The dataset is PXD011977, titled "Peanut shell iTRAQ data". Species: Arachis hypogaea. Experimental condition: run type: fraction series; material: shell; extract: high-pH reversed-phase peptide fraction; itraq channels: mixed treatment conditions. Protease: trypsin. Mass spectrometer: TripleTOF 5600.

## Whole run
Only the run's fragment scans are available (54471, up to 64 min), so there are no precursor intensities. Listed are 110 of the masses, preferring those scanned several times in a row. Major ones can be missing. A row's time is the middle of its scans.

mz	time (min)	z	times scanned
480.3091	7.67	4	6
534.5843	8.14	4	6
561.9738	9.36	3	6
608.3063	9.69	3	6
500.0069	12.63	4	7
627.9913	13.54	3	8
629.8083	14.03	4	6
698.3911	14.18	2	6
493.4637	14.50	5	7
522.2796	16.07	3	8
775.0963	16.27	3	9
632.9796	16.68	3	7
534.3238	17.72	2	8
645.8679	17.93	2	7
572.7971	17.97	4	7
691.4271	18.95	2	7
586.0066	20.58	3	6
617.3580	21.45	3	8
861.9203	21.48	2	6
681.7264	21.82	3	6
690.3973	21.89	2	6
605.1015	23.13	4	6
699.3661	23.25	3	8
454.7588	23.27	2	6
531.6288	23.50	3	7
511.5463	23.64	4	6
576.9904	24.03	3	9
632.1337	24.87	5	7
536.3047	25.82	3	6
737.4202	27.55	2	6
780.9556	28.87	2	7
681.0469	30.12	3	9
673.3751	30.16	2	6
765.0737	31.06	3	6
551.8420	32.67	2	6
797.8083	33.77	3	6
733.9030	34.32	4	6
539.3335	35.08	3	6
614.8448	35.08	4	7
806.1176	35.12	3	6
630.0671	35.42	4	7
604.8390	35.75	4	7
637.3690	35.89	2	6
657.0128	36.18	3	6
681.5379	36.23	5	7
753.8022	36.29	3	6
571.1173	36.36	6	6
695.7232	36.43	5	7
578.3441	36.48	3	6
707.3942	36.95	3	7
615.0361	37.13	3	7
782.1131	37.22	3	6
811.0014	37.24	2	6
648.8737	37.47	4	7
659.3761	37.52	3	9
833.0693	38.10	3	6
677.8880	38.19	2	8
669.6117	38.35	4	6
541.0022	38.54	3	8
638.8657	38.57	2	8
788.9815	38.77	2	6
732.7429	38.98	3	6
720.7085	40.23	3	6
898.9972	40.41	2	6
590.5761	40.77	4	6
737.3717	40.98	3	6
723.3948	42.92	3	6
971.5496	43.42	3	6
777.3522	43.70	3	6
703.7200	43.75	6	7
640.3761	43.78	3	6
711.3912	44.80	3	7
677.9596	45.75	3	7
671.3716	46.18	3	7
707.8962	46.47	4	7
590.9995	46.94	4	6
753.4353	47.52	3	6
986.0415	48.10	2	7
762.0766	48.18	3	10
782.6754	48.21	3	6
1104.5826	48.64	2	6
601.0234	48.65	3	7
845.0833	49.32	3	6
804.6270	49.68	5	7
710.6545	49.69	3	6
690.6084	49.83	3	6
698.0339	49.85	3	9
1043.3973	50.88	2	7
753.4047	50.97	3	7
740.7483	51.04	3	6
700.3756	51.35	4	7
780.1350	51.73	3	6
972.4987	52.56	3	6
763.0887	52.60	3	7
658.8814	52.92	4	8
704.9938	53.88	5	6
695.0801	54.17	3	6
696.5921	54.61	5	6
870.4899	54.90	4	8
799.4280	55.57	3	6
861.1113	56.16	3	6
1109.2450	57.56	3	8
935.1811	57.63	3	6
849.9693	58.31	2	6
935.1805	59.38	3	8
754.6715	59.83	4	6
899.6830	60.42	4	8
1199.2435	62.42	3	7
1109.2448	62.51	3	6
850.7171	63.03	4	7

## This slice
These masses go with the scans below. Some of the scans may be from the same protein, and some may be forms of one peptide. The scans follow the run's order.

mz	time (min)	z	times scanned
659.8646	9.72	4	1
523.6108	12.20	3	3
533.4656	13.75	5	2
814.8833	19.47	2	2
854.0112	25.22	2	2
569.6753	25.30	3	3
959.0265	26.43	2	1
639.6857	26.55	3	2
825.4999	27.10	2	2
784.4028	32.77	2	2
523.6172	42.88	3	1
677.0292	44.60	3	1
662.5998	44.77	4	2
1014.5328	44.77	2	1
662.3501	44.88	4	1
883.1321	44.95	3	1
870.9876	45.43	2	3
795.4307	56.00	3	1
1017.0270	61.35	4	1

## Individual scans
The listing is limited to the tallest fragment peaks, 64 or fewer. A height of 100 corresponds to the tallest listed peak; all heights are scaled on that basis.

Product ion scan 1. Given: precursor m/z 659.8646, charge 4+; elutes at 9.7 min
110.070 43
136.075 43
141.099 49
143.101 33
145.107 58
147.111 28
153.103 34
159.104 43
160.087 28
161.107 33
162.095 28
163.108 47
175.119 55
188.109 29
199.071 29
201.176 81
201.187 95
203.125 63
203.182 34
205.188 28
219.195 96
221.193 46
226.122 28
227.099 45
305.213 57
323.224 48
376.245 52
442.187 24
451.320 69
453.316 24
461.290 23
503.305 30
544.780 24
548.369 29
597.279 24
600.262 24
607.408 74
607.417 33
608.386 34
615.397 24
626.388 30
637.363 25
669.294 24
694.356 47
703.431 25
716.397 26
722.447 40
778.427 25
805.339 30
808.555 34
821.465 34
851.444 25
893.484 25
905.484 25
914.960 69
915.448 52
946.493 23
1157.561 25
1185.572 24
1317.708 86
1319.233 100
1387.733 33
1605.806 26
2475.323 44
Best hit: [+304.2054]-AK[+304.2054]PQSEPEYFEDK[+304.2054]R
Certainty: near certain
Peaks accounted for: 914.960 = y12 2+; 305.213 = tag ion; 175.119 = y1; 376.245 = b1; 694.356 = y8 2+; 136.075 = immonium Y; 722.447 = y3; 821.465 = b13 3+; 808.555 = b2; 1387.733 = y8; 607.417 = y2; 893.484 = b10 2+

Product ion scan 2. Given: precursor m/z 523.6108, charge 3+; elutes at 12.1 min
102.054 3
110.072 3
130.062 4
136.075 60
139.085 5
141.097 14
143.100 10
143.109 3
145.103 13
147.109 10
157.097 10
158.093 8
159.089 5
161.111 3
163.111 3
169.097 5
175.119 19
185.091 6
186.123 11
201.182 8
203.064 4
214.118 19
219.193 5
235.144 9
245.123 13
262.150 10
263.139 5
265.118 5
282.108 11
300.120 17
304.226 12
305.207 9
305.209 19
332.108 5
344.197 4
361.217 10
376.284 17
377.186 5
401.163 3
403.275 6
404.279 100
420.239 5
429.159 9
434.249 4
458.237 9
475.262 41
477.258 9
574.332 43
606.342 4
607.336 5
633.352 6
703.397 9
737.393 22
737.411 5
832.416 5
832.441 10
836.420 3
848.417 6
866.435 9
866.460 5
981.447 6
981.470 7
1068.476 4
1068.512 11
Best hit: [+304.2054]-VPSDEYVNVSR
Certainty: near certain
Peaks accounted for: 404.279 = b1; 136.075 = immonium Y; 574.332 = y5; 475.262 = y4; 737.393 = y6; 214.118 = internal-VN; 175.119 = y1; 300.120 = internal-PSD; 376.284 = a1; 245.123 = y2-NH3; 186.123 = internal-VN-CO; 1068.512 = y9; 282.108 = internal-PSD-H2O; 157.097 = internal-PS-CO; 262.150 = y2; 832.441 = b5; 361.217 = y3; 703.397 = b4; 458.237 = y4-NH3; 235.144 = internal-YV-CO; 429.159 = internal-PSDE; 866.435 = y7; 158.093 = y1-NH3; 981.470 = y8; 185.091 = internal-PS; 848.417 = y7-H2O; 332.108 = internal-SDE; 263.139 = internal-YV; 344.197 = y3-NH3; 102.054 = immonium E

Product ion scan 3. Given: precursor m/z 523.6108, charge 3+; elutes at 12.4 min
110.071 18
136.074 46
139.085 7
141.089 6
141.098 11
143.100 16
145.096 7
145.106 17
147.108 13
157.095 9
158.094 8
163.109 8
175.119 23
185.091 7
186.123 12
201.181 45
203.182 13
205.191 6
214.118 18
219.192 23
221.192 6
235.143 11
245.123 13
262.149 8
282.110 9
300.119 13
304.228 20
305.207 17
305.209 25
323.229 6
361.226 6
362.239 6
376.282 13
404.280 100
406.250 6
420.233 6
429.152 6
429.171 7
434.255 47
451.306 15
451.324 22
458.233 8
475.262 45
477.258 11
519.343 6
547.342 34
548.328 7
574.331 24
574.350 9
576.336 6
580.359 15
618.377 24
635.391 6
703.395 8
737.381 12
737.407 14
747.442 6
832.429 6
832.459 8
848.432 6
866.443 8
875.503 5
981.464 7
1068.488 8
Same precursor as scan 2 and at about the same time. The peaks in common include scan 2's y1, y2, y3, y4, y5, y6, y7 and y8.
Best hit: [+304.2054]-VPSDEYVNVSR
Certainty: near certain
Peaks accounted for: 404.280 = b1; 136.074 = immonium Y; 475.262 = y4; 574.331 = y5; 175.119 = y1; 300.119 = internal-PSD; 376.282 = a1; 245.123 = y2-NH3; 737.381 = y6; 282.110 = internal-PSD-H2O; 262.149 = y2; 458.233 = y4-NH3; 158.094 = y1-NH3; 866.443 = y7; 1068.488 = y9; 703.395 = b4; 981.464 = y8; 848.432 = y7-H2O; 361.226 = y3; 832.429 = b5

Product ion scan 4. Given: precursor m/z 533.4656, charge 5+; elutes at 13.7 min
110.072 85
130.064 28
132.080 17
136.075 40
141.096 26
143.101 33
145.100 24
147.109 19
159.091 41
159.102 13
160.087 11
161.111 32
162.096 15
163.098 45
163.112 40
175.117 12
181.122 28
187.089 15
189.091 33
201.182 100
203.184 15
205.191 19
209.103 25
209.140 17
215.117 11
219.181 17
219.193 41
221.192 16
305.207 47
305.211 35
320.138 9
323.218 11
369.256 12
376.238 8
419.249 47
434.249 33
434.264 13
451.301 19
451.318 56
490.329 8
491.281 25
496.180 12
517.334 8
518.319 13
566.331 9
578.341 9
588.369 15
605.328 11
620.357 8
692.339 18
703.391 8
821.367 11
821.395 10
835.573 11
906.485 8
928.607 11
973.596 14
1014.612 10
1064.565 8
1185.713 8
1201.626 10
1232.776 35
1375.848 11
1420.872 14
Best hit: [+304.2054]-EGNQNEWTQAHVFDDHK[+304.2054]
Certainty: near certain
Peaks accounted for: 110.072 = immonium H; 451.318 = y1; 159.091 = immonium W; 305.211 = tag ion; 434.249 = b1; 491.281 = b2; 692.339 = y9-NH3 2+; 588.369 = y2; 605.328 = b3; 1201.626 = y7; 703.391 = y3; 1064.565 = y6

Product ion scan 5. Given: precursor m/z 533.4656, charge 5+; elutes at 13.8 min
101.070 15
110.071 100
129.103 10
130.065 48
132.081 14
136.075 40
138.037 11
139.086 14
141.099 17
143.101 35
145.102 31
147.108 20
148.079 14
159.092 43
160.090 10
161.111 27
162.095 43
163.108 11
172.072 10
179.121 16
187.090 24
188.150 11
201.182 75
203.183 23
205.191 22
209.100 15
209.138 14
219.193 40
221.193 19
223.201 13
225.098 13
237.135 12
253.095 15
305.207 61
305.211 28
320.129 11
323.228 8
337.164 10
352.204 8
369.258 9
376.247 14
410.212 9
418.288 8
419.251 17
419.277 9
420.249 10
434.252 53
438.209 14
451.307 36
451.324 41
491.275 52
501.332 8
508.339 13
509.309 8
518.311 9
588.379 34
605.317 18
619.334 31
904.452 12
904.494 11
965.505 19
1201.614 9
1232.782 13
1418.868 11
The same precursor as scan 4 and at about the same time. Shared peaks include that scan's b1, b2, b3, y1, y2 and y7.
Best hit: [+304.2054]-EGNQNEWTQAHVFDDHK[+304.2054]
Certainty: near certain
Peaks accounted for: 110.071 = immonium H; 434.252 = b1; 491.275 = b2; 159.092 = immonium W; 451.324 = y1; 588.379 = y2; 305.211 = tag ion; 965.505 = y5; 605.317 = b3; 101.070 = immonium Q; 438.209 = internal-TQAH; 1201.614 = y7; 352.204 = y3 2+

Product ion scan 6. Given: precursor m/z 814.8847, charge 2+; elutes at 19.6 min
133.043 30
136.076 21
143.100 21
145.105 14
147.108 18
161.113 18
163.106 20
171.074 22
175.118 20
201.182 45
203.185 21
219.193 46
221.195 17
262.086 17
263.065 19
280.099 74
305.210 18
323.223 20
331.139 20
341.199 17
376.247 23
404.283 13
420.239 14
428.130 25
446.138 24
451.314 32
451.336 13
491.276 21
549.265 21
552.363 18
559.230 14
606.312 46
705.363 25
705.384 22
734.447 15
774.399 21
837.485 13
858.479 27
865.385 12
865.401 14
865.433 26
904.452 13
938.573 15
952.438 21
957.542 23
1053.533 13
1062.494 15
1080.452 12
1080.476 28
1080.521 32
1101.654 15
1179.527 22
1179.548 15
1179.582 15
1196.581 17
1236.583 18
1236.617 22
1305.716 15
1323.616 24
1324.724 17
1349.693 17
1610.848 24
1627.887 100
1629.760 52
Best hit: [+304.2054]-ADDVC[+57.0215]SQVGLC[+57.0215]T
Certainty: near certain
Peaks accounted for: 280.099 = y2; 606.312 = b3; 133.043 = immonium C(cam); 1080.476 = b7; 705.363 = b4; 376.247 = b1; 952.438 = b6; 549.265 = y5; 491.276 = b2; 305.210 = tag ion; 1236.583 = b9; 1349.693 = b10; 262.086 = y2-H2O; 1179.548 = b8; 1062.494 = b7-H2O; 865.401 = b5

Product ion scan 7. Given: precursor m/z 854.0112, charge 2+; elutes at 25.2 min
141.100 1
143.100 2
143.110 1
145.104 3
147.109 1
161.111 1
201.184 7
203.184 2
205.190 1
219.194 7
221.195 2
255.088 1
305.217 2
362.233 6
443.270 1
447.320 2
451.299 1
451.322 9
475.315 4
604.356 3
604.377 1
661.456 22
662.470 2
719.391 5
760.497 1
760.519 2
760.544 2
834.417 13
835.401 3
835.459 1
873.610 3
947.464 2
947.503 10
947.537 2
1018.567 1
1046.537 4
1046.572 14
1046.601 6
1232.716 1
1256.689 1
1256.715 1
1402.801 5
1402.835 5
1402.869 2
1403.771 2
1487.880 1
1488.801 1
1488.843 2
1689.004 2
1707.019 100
Best hit: [+304.2054]-GIEDDIVPLK[+304.2054]
Certainty: near certain
Peaks accounted for: 1707.019 = parent; 661.456 = y3; 1046.572 = b7; 834.417 = b5; 947.503 = b6; 451.322 = y1; 362.233 = b1; 719.391 = b4; 475.315 = b2; 873.610 = y5; 604.356 = b3; 760.519 = y4; 447.320 = a2; 1232.716 = y8; 1256.715 = b9

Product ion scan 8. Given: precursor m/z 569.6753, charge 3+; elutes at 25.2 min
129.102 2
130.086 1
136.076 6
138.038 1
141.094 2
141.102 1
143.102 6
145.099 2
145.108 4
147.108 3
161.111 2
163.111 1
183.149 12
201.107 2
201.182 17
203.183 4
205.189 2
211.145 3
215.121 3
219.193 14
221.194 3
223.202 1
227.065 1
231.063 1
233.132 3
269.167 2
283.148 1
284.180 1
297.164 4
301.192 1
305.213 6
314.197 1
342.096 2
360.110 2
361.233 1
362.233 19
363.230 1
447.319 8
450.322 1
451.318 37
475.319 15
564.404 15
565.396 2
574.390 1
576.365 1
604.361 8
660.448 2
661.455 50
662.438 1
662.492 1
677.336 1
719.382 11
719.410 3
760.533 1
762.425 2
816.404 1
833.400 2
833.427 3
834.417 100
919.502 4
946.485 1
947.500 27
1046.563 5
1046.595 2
The same neutral mass as scan 7, in a different charge state and at about the same time. Shared peaks include scan 7's b3, b4, b5, b6, b7, y1, y3 and y4.
Best hit: [+304.2054]-GIEDDIVPLK[+304.2054]
Certainty: near certain
Peaks accounted for: 834.417 = b5; 661.455 = y3; 451.318 = y1; 947.500 = b6; 362.233 = b1; 475.319 = b2; 564.404 = y2; 183.149 = internal-PL-CO; 719.382 = b4; 604.361 = b3; 447.319 = a2; 305.213 = tag ion; 1046.563 = b7; 919.502 = a6; 211.145 = internal-PL; 231.063 = internal-DD; 816.404 = b5-H2O; 760.533 = y4; 576.365 = a3

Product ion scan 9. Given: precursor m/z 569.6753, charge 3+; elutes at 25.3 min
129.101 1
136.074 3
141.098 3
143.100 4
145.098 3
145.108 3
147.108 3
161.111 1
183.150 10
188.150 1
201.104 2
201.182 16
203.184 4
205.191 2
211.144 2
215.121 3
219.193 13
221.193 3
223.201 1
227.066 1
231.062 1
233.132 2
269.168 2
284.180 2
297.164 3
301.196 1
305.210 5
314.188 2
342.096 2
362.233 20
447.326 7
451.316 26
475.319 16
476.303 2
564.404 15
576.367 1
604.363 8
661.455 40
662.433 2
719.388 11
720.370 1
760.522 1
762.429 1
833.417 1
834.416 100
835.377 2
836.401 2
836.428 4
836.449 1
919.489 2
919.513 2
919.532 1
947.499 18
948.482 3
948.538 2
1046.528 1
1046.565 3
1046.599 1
Same precursor as scan 8 and at about the same time. Recurring here: that scan's b4, b5, b6, b7, y1, y2, y3 and y4.
Best hit: [+304.2054]-GIEDDIVPLK[+304.2054]
Certainty: near certain
Peaks accounted for: 834.416 = b5; 661.455 = y3; 451.316 = y1; 362.233 = b1; 947.499 = b6; 475.319 = b2; 564.404 = y2; 719.388 = b4; 183.150 = internal-PL-CO; 604.363 = b3; 447.326 = a2; 305.210 = tag ion; 1046.565 = b7; 211.144 = internal-PL; 576.367 = a3; 760.522 = y4; 231.062 = internal-DD

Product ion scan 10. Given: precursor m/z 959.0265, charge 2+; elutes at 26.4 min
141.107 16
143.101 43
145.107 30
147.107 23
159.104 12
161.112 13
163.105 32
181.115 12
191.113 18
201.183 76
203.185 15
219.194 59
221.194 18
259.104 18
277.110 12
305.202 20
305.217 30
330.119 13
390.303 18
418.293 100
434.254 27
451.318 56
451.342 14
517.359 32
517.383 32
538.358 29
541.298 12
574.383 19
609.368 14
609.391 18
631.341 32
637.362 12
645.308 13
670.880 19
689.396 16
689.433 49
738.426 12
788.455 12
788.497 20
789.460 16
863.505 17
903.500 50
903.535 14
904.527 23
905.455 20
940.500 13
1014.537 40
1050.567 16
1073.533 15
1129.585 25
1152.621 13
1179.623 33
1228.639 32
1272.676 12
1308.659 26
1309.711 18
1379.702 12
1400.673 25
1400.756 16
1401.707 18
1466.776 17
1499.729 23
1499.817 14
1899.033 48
Best hit: [+304.2054]-LVGDVDFEEASK[+304.2054]
Certainty: near certain
Peaks accounted for: 418.293 = b1; 451.318 = y1; 903.500 = b6; 1014.537 = y6; 1179.623 = b8; 517.359 = b2; 1228.639 = y8; 538.358 = y2; 1308.659 = b9; 1400.673 = y10; 1129.585 = y7; 1499.729 = y11; 788.497 = b5; 574.383 = b3; 390.303 = a1; 609.391 = y3; 1050.567 = b7; 738.426 = y4; 1379.702 = b10

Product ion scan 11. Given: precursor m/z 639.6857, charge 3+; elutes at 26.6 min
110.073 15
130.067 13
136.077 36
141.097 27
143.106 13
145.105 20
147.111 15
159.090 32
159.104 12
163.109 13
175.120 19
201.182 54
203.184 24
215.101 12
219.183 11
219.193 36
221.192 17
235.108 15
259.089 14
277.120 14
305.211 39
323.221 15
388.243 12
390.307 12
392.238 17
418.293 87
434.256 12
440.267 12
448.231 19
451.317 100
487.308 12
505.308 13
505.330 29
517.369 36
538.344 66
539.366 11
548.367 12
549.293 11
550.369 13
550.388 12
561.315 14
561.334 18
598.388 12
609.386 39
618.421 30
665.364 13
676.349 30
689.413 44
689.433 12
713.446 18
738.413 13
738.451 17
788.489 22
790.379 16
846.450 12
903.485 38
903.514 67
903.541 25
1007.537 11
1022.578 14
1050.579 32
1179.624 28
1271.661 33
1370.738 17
The same neutral mass as scan 10, in a different charge state and at about the same time. Shared peaks include that scan's b1, b2, b5, b6, b7, b8, y1 and y3.
Best hit: [+304.2054]-LVGDVDFEEASK[+304.2054]
Certainty: near certain
Peaks accounted for: 451.317 = y1; 418.293 = b1; 903.514 = b6; 538.344 = y2; 689.413 = b4; 305.211 = tag ion; 609.386 = y3; 517.369 = b2; 1050.579 = b7; 1179.624 = b8; 788.489 = b5; 1022.578 = a7; 390.307 = a1

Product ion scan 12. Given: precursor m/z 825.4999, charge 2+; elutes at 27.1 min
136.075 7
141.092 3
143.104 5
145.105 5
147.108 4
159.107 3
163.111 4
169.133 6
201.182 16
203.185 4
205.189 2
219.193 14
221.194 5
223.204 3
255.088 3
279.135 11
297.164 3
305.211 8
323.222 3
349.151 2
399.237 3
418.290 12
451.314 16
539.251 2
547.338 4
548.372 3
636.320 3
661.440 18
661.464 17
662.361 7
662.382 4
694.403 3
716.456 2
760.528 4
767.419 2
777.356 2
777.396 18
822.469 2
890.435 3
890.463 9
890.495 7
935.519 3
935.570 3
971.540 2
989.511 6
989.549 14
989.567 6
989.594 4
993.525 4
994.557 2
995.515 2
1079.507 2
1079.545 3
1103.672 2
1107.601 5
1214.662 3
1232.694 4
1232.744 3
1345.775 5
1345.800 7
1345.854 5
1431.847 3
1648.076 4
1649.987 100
Against scan 8, this peptide measures about 57.02 Da lighter. Shared peaks include scan 8's y1, y3 and y4. Moved by the same mass: that scan's b2 to 418.290 (b1 here), b3 to 547.338 (b2 here), b4 to 662.361 (b3 here), b5 to 777.396 (b4 here), b6 to 890.463 (b5 here).
Best hit: [+304.2054]-IEDDIVPLK[+304.2054]
Certainty: near certain
Peaks accounted for: 1649.987 = parent; 777.396 = b4; 661.464 = y3; 451.314 = y1; 989.549 = b6; 418.290 = b1; 890.463 = b5; 305.211 = tag ion; 662.361 = b3; 547.338 = b2; 760.528 = y4; 1232.694 = y8; 971.540 = b6-H2O; 1103.672 = y7

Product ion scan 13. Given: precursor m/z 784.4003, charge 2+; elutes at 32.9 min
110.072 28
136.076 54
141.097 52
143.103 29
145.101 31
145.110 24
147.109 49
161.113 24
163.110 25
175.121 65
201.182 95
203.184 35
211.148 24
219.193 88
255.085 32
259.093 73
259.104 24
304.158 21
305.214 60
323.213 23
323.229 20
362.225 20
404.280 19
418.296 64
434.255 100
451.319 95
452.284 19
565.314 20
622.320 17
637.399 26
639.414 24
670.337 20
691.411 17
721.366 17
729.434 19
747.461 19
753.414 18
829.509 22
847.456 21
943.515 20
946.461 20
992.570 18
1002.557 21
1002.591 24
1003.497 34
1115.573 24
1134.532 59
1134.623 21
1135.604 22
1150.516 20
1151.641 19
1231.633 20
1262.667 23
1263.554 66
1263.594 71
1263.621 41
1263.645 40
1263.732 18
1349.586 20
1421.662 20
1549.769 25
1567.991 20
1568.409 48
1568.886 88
Best hit: [+304.2054]-EMGYLFGQYR
Certainty: near certain
Peaks accounted for: 434.255 = b1; 175.121 = y1; 305.214 = tag ion; 1134.532 = y9; 136.076 = immonium Y; 1003.497 = y8; 670.337 = y5; 946.461 = y7; 622.320 = b3

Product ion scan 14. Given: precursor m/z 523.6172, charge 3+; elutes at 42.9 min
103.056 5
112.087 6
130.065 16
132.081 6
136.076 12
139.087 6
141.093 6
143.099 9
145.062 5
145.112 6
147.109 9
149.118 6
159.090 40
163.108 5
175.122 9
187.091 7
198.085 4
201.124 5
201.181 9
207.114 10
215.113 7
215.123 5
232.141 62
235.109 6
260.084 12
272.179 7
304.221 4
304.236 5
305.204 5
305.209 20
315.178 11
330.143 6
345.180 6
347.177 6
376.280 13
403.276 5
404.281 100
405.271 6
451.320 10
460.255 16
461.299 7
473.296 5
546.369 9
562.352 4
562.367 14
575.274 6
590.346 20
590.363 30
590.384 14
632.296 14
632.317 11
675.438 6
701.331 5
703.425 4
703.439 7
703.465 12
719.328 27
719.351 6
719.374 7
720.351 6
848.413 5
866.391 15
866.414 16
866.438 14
Best hit: [+304.2054]-VWIFSGDIDGR
Certainty: near certain
Peaks accounted for: 404.281 = b1; 232.141 = y2; 159.090 = immonium W; 590.363 = b2; 719.328 = y7; 305.209 = tag ion; 460.255 = y4; 866.391 = y8; 562.367 = a2; 632.296 = y6; 376.280 = a1; 260.084 = internal-SGD; 207.114 = internal-FS-CO; 175.122 = y1; 703.439 = b3; 215.113 = y2-NH3; 330.143 = y3-NH3; 235.109 = internal-FS; 675.438 = a3; 112.087 = immonium R-NH3; 575.274 = y5; 145.062 = internal-SG; 701.331 = y7-H2O

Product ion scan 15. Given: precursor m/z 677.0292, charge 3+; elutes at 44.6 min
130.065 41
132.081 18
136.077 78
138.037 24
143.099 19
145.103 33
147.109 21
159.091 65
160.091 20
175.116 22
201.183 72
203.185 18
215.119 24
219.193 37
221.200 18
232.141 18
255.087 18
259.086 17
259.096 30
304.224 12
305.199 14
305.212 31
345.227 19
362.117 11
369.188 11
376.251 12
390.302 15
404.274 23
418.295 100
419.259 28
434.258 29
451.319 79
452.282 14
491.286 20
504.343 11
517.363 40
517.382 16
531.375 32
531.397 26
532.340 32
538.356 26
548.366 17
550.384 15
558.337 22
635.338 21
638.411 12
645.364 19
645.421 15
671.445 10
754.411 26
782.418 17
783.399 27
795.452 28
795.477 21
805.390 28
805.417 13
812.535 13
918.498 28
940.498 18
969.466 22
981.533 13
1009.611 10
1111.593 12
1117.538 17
Best hit: [+304.2054]-LVYDWELC[+57.0215]SNVIGR selected as M+1
Certainty: near certain
Peaks accounted for: 418.295 = b1; 136.077 = immonium Y; 159.091 = immonium W; 517.363 = b2; 305.212 = tag ion; 795.452 = b4; 805.390 = y7; 918.498 = y8; 175.116 = y1; 558.337 = y5; 645.364 = y6; 345.227 = y3; 232.141 = y2; 390.302 = a1; 981.533 = b5

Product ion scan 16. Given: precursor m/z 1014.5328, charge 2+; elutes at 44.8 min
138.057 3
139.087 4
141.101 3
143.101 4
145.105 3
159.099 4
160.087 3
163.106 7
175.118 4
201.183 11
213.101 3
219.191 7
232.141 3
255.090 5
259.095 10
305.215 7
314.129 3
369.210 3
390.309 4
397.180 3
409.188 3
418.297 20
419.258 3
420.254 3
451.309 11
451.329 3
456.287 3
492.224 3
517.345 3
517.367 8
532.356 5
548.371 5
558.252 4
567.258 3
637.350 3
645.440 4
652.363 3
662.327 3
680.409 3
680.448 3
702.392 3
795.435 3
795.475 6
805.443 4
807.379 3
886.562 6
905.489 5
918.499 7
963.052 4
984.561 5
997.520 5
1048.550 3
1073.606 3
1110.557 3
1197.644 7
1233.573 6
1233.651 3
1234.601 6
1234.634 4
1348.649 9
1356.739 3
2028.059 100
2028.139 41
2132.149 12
Best hit: [+304.2054]-LVYDWELC[+57.0215]SNVIGR
Certainty: toss-up
Peaks accounted for: 2028.059 = parent; 418.297 = b1; 1348.649 = y11; 517.367 = b2; 918.499 = y8; 305.215 = tag ion; 175.118 = y1; 390.309 = a1; 232.141 = y2; 1110.557 = b6

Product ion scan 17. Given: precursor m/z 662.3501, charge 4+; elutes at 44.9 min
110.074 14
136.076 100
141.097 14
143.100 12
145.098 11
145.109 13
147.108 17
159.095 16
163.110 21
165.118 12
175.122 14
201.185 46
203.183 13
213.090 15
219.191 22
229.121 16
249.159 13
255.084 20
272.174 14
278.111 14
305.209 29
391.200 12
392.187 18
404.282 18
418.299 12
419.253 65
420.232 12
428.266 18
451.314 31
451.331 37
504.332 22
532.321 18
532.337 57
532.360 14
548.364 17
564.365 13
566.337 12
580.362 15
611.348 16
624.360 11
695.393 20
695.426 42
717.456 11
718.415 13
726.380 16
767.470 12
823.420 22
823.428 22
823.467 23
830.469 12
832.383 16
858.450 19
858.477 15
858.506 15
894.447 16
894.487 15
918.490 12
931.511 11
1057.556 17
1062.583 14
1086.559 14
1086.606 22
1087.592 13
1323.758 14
Best hit: [+304.2054]-NIYYIDLYNIYAPDC[+57.0215]K[+304.2054]
Certainty: near certain
Peaks accounted for: 136.076 = immonium Y; 419.253 = b1; 532.337 = b2; 451.314 = y1; 305.209 = tag ion; 823.428 = y4; 695.393 = b3; 611.348 = y2; 726.380 = y3; 858.477 = b4; 1086.559 = b6; 830.469 = a4

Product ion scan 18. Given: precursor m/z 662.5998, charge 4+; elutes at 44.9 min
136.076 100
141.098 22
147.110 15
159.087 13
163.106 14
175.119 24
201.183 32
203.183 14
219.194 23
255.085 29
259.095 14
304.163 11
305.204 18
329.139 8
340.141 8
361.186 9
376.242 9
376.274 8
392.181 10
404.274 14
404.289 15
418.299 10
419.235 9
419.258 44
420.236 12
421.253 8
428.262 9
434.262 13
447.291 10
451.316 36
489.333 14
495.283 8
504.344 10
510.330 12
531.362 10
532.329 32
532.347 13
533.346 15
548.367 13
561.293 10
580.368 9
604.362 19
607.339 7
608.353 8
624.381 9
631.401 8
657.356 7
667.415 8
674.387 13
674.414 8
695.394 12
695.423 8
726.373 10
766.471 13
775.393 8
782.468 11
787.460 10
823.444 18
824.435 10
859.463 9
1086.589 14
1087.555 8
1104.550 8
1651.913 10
Best hit: [+304.2054]-NIYYIDLYNIYAPDC[+57.0215]K[+304.2054] selected as M+1
Certainty: likely
Lower-ranked matches: [+304.2054]-NIYYIDLYN[+0.9840]IYAPDC[+57.0215]K[+304.2054], long shot
The 1 Da shift has two readings: isotope or deamidation.
Fragments explained for the first candidate: 136.076 = immonium Y; 419.258 = b1; 451.316 = y1; 823.444 = y4; 533.346 = b2 iso1; 1086.589 = b6; 532.347 = b2; 695.394 = b3; 504.344 = a2; 726.373 = y3; 392.181 = internal-YID; 667.415 = a3

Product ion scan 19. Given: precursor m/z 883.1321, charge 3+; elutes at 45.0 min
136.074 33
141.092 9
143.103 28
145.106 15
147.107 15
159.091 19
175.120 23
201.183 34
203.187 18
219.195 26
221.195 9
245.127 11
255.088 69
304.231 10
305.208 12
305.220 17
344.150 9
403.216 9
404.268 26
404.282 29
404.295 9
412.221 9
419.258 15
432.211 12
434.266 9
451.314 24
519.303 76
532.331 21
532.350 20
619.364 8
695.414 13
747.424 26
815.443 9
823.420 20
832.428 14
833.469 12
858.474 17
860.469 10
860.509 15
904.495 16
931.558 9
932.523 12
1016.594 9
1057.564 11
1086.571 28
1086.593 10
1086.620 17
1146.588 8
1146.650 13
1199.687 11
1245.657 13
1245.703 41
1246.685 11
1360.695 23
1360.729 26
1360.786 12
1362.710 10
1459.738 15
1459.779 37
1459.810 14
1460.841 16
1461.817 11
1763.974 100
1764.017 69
Best hit: [+304.2054]-NIYYIDLYNIYAPDC[+57.0215]K[+304.2054] selected as M+1
Certainty: very likely
Lower-ranked matches: [+304.2054]-NIYYIDLYN[+0.9840]IYAPDC[+57.0215]K[+304.2054], long shot
The 1 Da shift has two readings: isotope or deamidation.
Fragments explained for the first candidate: 136.074 = immonium Y; 1086.571 = b6; 451.314 = y1; 532.331 = b2; 823.420 = y4; 858.474 = b4; 419.258 = b1; 1459.738 = b9-NH3; 695.414 = b3; 1362.710 = b8; 412.221 = y4 2+; 403.216 = y4-H2O 2+

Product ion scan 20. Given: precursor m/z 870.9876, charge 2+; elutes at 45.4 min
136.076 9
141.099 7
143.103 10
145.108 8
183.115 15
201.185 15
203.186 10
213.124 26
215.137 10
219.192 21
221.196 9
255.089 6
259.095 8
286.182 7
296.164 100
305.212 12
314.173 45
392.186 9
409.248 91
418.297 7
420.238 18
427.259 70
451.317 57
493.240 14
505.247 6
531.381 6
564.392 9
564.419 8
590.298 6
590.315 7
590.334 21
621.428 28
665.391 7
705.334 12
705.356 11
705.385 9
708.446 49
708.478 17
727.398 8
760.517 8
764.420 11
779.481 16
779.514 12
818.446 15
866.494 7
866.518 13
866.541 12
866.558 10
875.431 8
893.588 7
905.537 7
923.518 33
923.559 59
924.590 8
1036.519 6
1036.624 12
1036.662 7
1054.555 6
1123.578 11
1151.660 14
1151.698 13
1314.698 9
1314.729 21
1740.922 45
Best hit: [+42.0106]-AVTLYDLGSASGLK[+304.2054]
Certainty: near certain
Peaks accounted for: 296.164 = b3-H2O; 409.248 = b4-H2O; 427.259 = b4; 923.559 = y7; 451.317 = y1; 708.446 = y4; 314.173 = b3; 621.428 = y3; 213.124 = b2; 1314.729 = y10; 779.481 = y5; 1151.660 = y9; 866.518 = y6; 1036.624 = y8; 305.212 = tag ion; 705.356 = b6; 564.392 = y2; 136.076 = immonium Y; 905.537 = y7-H2O; 590.315 = b5

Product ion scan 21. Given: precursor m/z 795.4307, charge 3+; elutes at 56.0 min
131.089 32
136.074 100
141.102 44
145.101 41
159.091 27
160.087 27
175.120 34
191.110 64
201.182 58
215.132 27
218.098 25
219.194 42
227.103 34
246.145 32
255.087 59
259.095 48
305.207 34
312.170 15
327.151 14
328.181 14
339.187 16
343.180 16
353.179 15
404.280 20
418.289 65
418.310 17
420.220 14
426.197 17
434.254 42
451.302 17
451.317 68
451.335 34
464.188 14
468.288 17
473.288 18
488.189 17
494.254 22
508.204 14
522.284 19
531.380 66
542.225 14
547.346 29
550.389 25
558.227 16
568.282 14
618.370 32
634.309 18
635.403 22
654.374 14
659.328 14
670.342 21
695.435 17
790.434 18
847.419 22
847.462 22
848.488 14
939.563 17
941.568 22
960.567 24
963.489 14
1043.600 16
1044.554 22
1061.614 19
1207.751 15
Best hit: unassigned

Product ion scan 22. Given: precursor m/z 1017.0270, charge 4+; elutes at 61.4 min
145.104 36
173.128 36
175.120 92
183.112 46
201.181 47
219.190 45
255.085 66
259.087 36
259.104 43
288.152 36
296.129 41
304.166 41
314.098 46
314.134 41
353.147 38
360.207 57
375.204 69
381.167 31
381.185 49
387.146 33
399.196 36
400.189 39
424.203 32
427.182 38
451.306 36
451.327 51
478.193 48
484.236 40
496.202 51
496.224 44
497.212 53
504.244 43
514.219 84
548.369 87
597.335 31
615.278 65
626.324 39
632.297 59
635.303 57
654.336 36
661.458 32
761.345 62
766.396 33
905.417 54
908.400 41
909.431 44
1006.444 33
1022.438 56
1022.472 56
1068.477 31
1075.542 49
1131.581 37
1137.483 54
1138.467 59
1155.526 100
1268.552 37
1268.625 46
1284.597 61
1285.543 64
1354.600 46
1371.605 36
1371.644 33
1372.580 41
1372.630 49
Best hit: none found

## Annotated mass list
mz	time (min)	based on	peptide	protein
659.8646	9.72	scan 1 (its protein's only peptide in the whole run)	[+304.2054]-AK[+304.2054]PQSEPEYFEDK[+304.2054]R	Protein HEAT INTOLERANT 4-like (A0A444ZXA3) (rests on one peptide)
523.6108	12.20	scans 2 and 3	[+304.2054]-VPSDEYVNVSR	OCEL domain-containing protein (A0A445BPG3)
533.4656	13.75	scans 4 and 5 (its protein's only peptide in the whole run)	[+304.2054]-EGNQNEWTQAHVFDDHK[+304.2054]	Phosphatidate cytidylyltransferase (A0A445C3C3) (rests on one peptide)
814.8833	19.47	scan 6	[+304.2054]-ADDVC[+57.0215]SQVGLC[+57.0215]T	Aspartic proteinase (A0A444XJA2)
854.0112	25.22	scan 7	[+304.2054]-GIEDDIVPLK[+304.2054]	Aspartic proteinase (A0A444XJA2)
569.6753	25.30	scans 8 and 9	[+304.2054]-GIEDDIVPLK[+304.2054]	Aspartic proteinase (A0A444XJA2)
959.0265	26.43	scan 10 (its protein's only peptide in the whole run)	[+304.2054]-LVGDVDFEEASK[+304.2054]	Uncharacterized protein (A0A444YI88) (rests on one peptide)
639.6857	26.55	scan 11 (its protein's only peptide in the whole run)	[+304.2054]-LVGDVDFEEASK[+304.2054]	Uncharacterized protein (A0A444YI88) (rests on one peptide)
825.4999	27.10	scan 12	[+304.2054]-IEDDIVPLK[+304.2054]	Aspartic proteinase (A0A444XJA2)
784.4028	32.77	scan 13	[+304.2054]-EMGYLFGQYR	OCEL domain-containing protein (A0A445BPG3)
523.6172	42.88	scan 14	[+304.2054]-VWIFSGDIDGR	Carboxypeptidase (A0A445E1T5)
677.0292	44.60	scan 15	[+304.2054]-LVYDWELC[+57.0215]SNVIGR selected as M+1	Carboxypeptidase (A0A445E1T5)
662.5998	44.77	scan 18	[+304.2054]-NIYYIDLYNIYAPDC[+57.0215]K[+304.2054] selected as M+1 (uncertain)	Carboxypeptidase (A0A445E1T5), if the peptide is right
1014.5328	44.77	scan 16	[+304.2054]-LVYDWELC[+57.0215]SNVIGR (uncertain)	Carboxypeptidase (A0A445E1T5), if the peptide is right
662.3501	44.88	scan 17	[+304.2054]-NIYYIDLYNIYAPDC[+57.0215]K[+304.2054]	Carboxypeptidase (A0A445E1T5)
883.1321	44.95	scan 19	[+304.2054]-NIYYIDLYNIYAPDC[+57.0215]K[+304.2054] selected as M+1	Carboxypeptidase (A0A445E1T5)
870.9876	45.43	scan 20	[+42.0106]-AVTLYDLGSASGLK[+304.2054]	OCEL domain-containing protein (A0A445BPG3)
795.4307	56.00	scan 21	unlabelled	-
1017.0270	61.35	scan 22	unlabelled	-

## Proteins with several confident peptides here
- Scans 2, 3, 13 and 20: 3 peptides of OCEL domain-containing protein (Ahy_A09g046317, A0A445BPG3). These scans cover residues 1634-1643, 1949-1962 and 1993-2003 of its 2172 residues.
- Scans 6, 7, 8, 9 and 12: 3 peptides of Aspartic proteinase (Ahy_B09g096232, A0A444XJA2). These scans cover residues 70-79 and 342-353 of its 528 residues.
- Scans 14, 15, 17 and 19: 3 peptides of Carboxypeptidase (Ahy_A03g016013, A0A445E1T5). These scans cover residues 324-339, 382-395 and 417-427 of its 508 residues. Scans 16 and 18 may belong here too.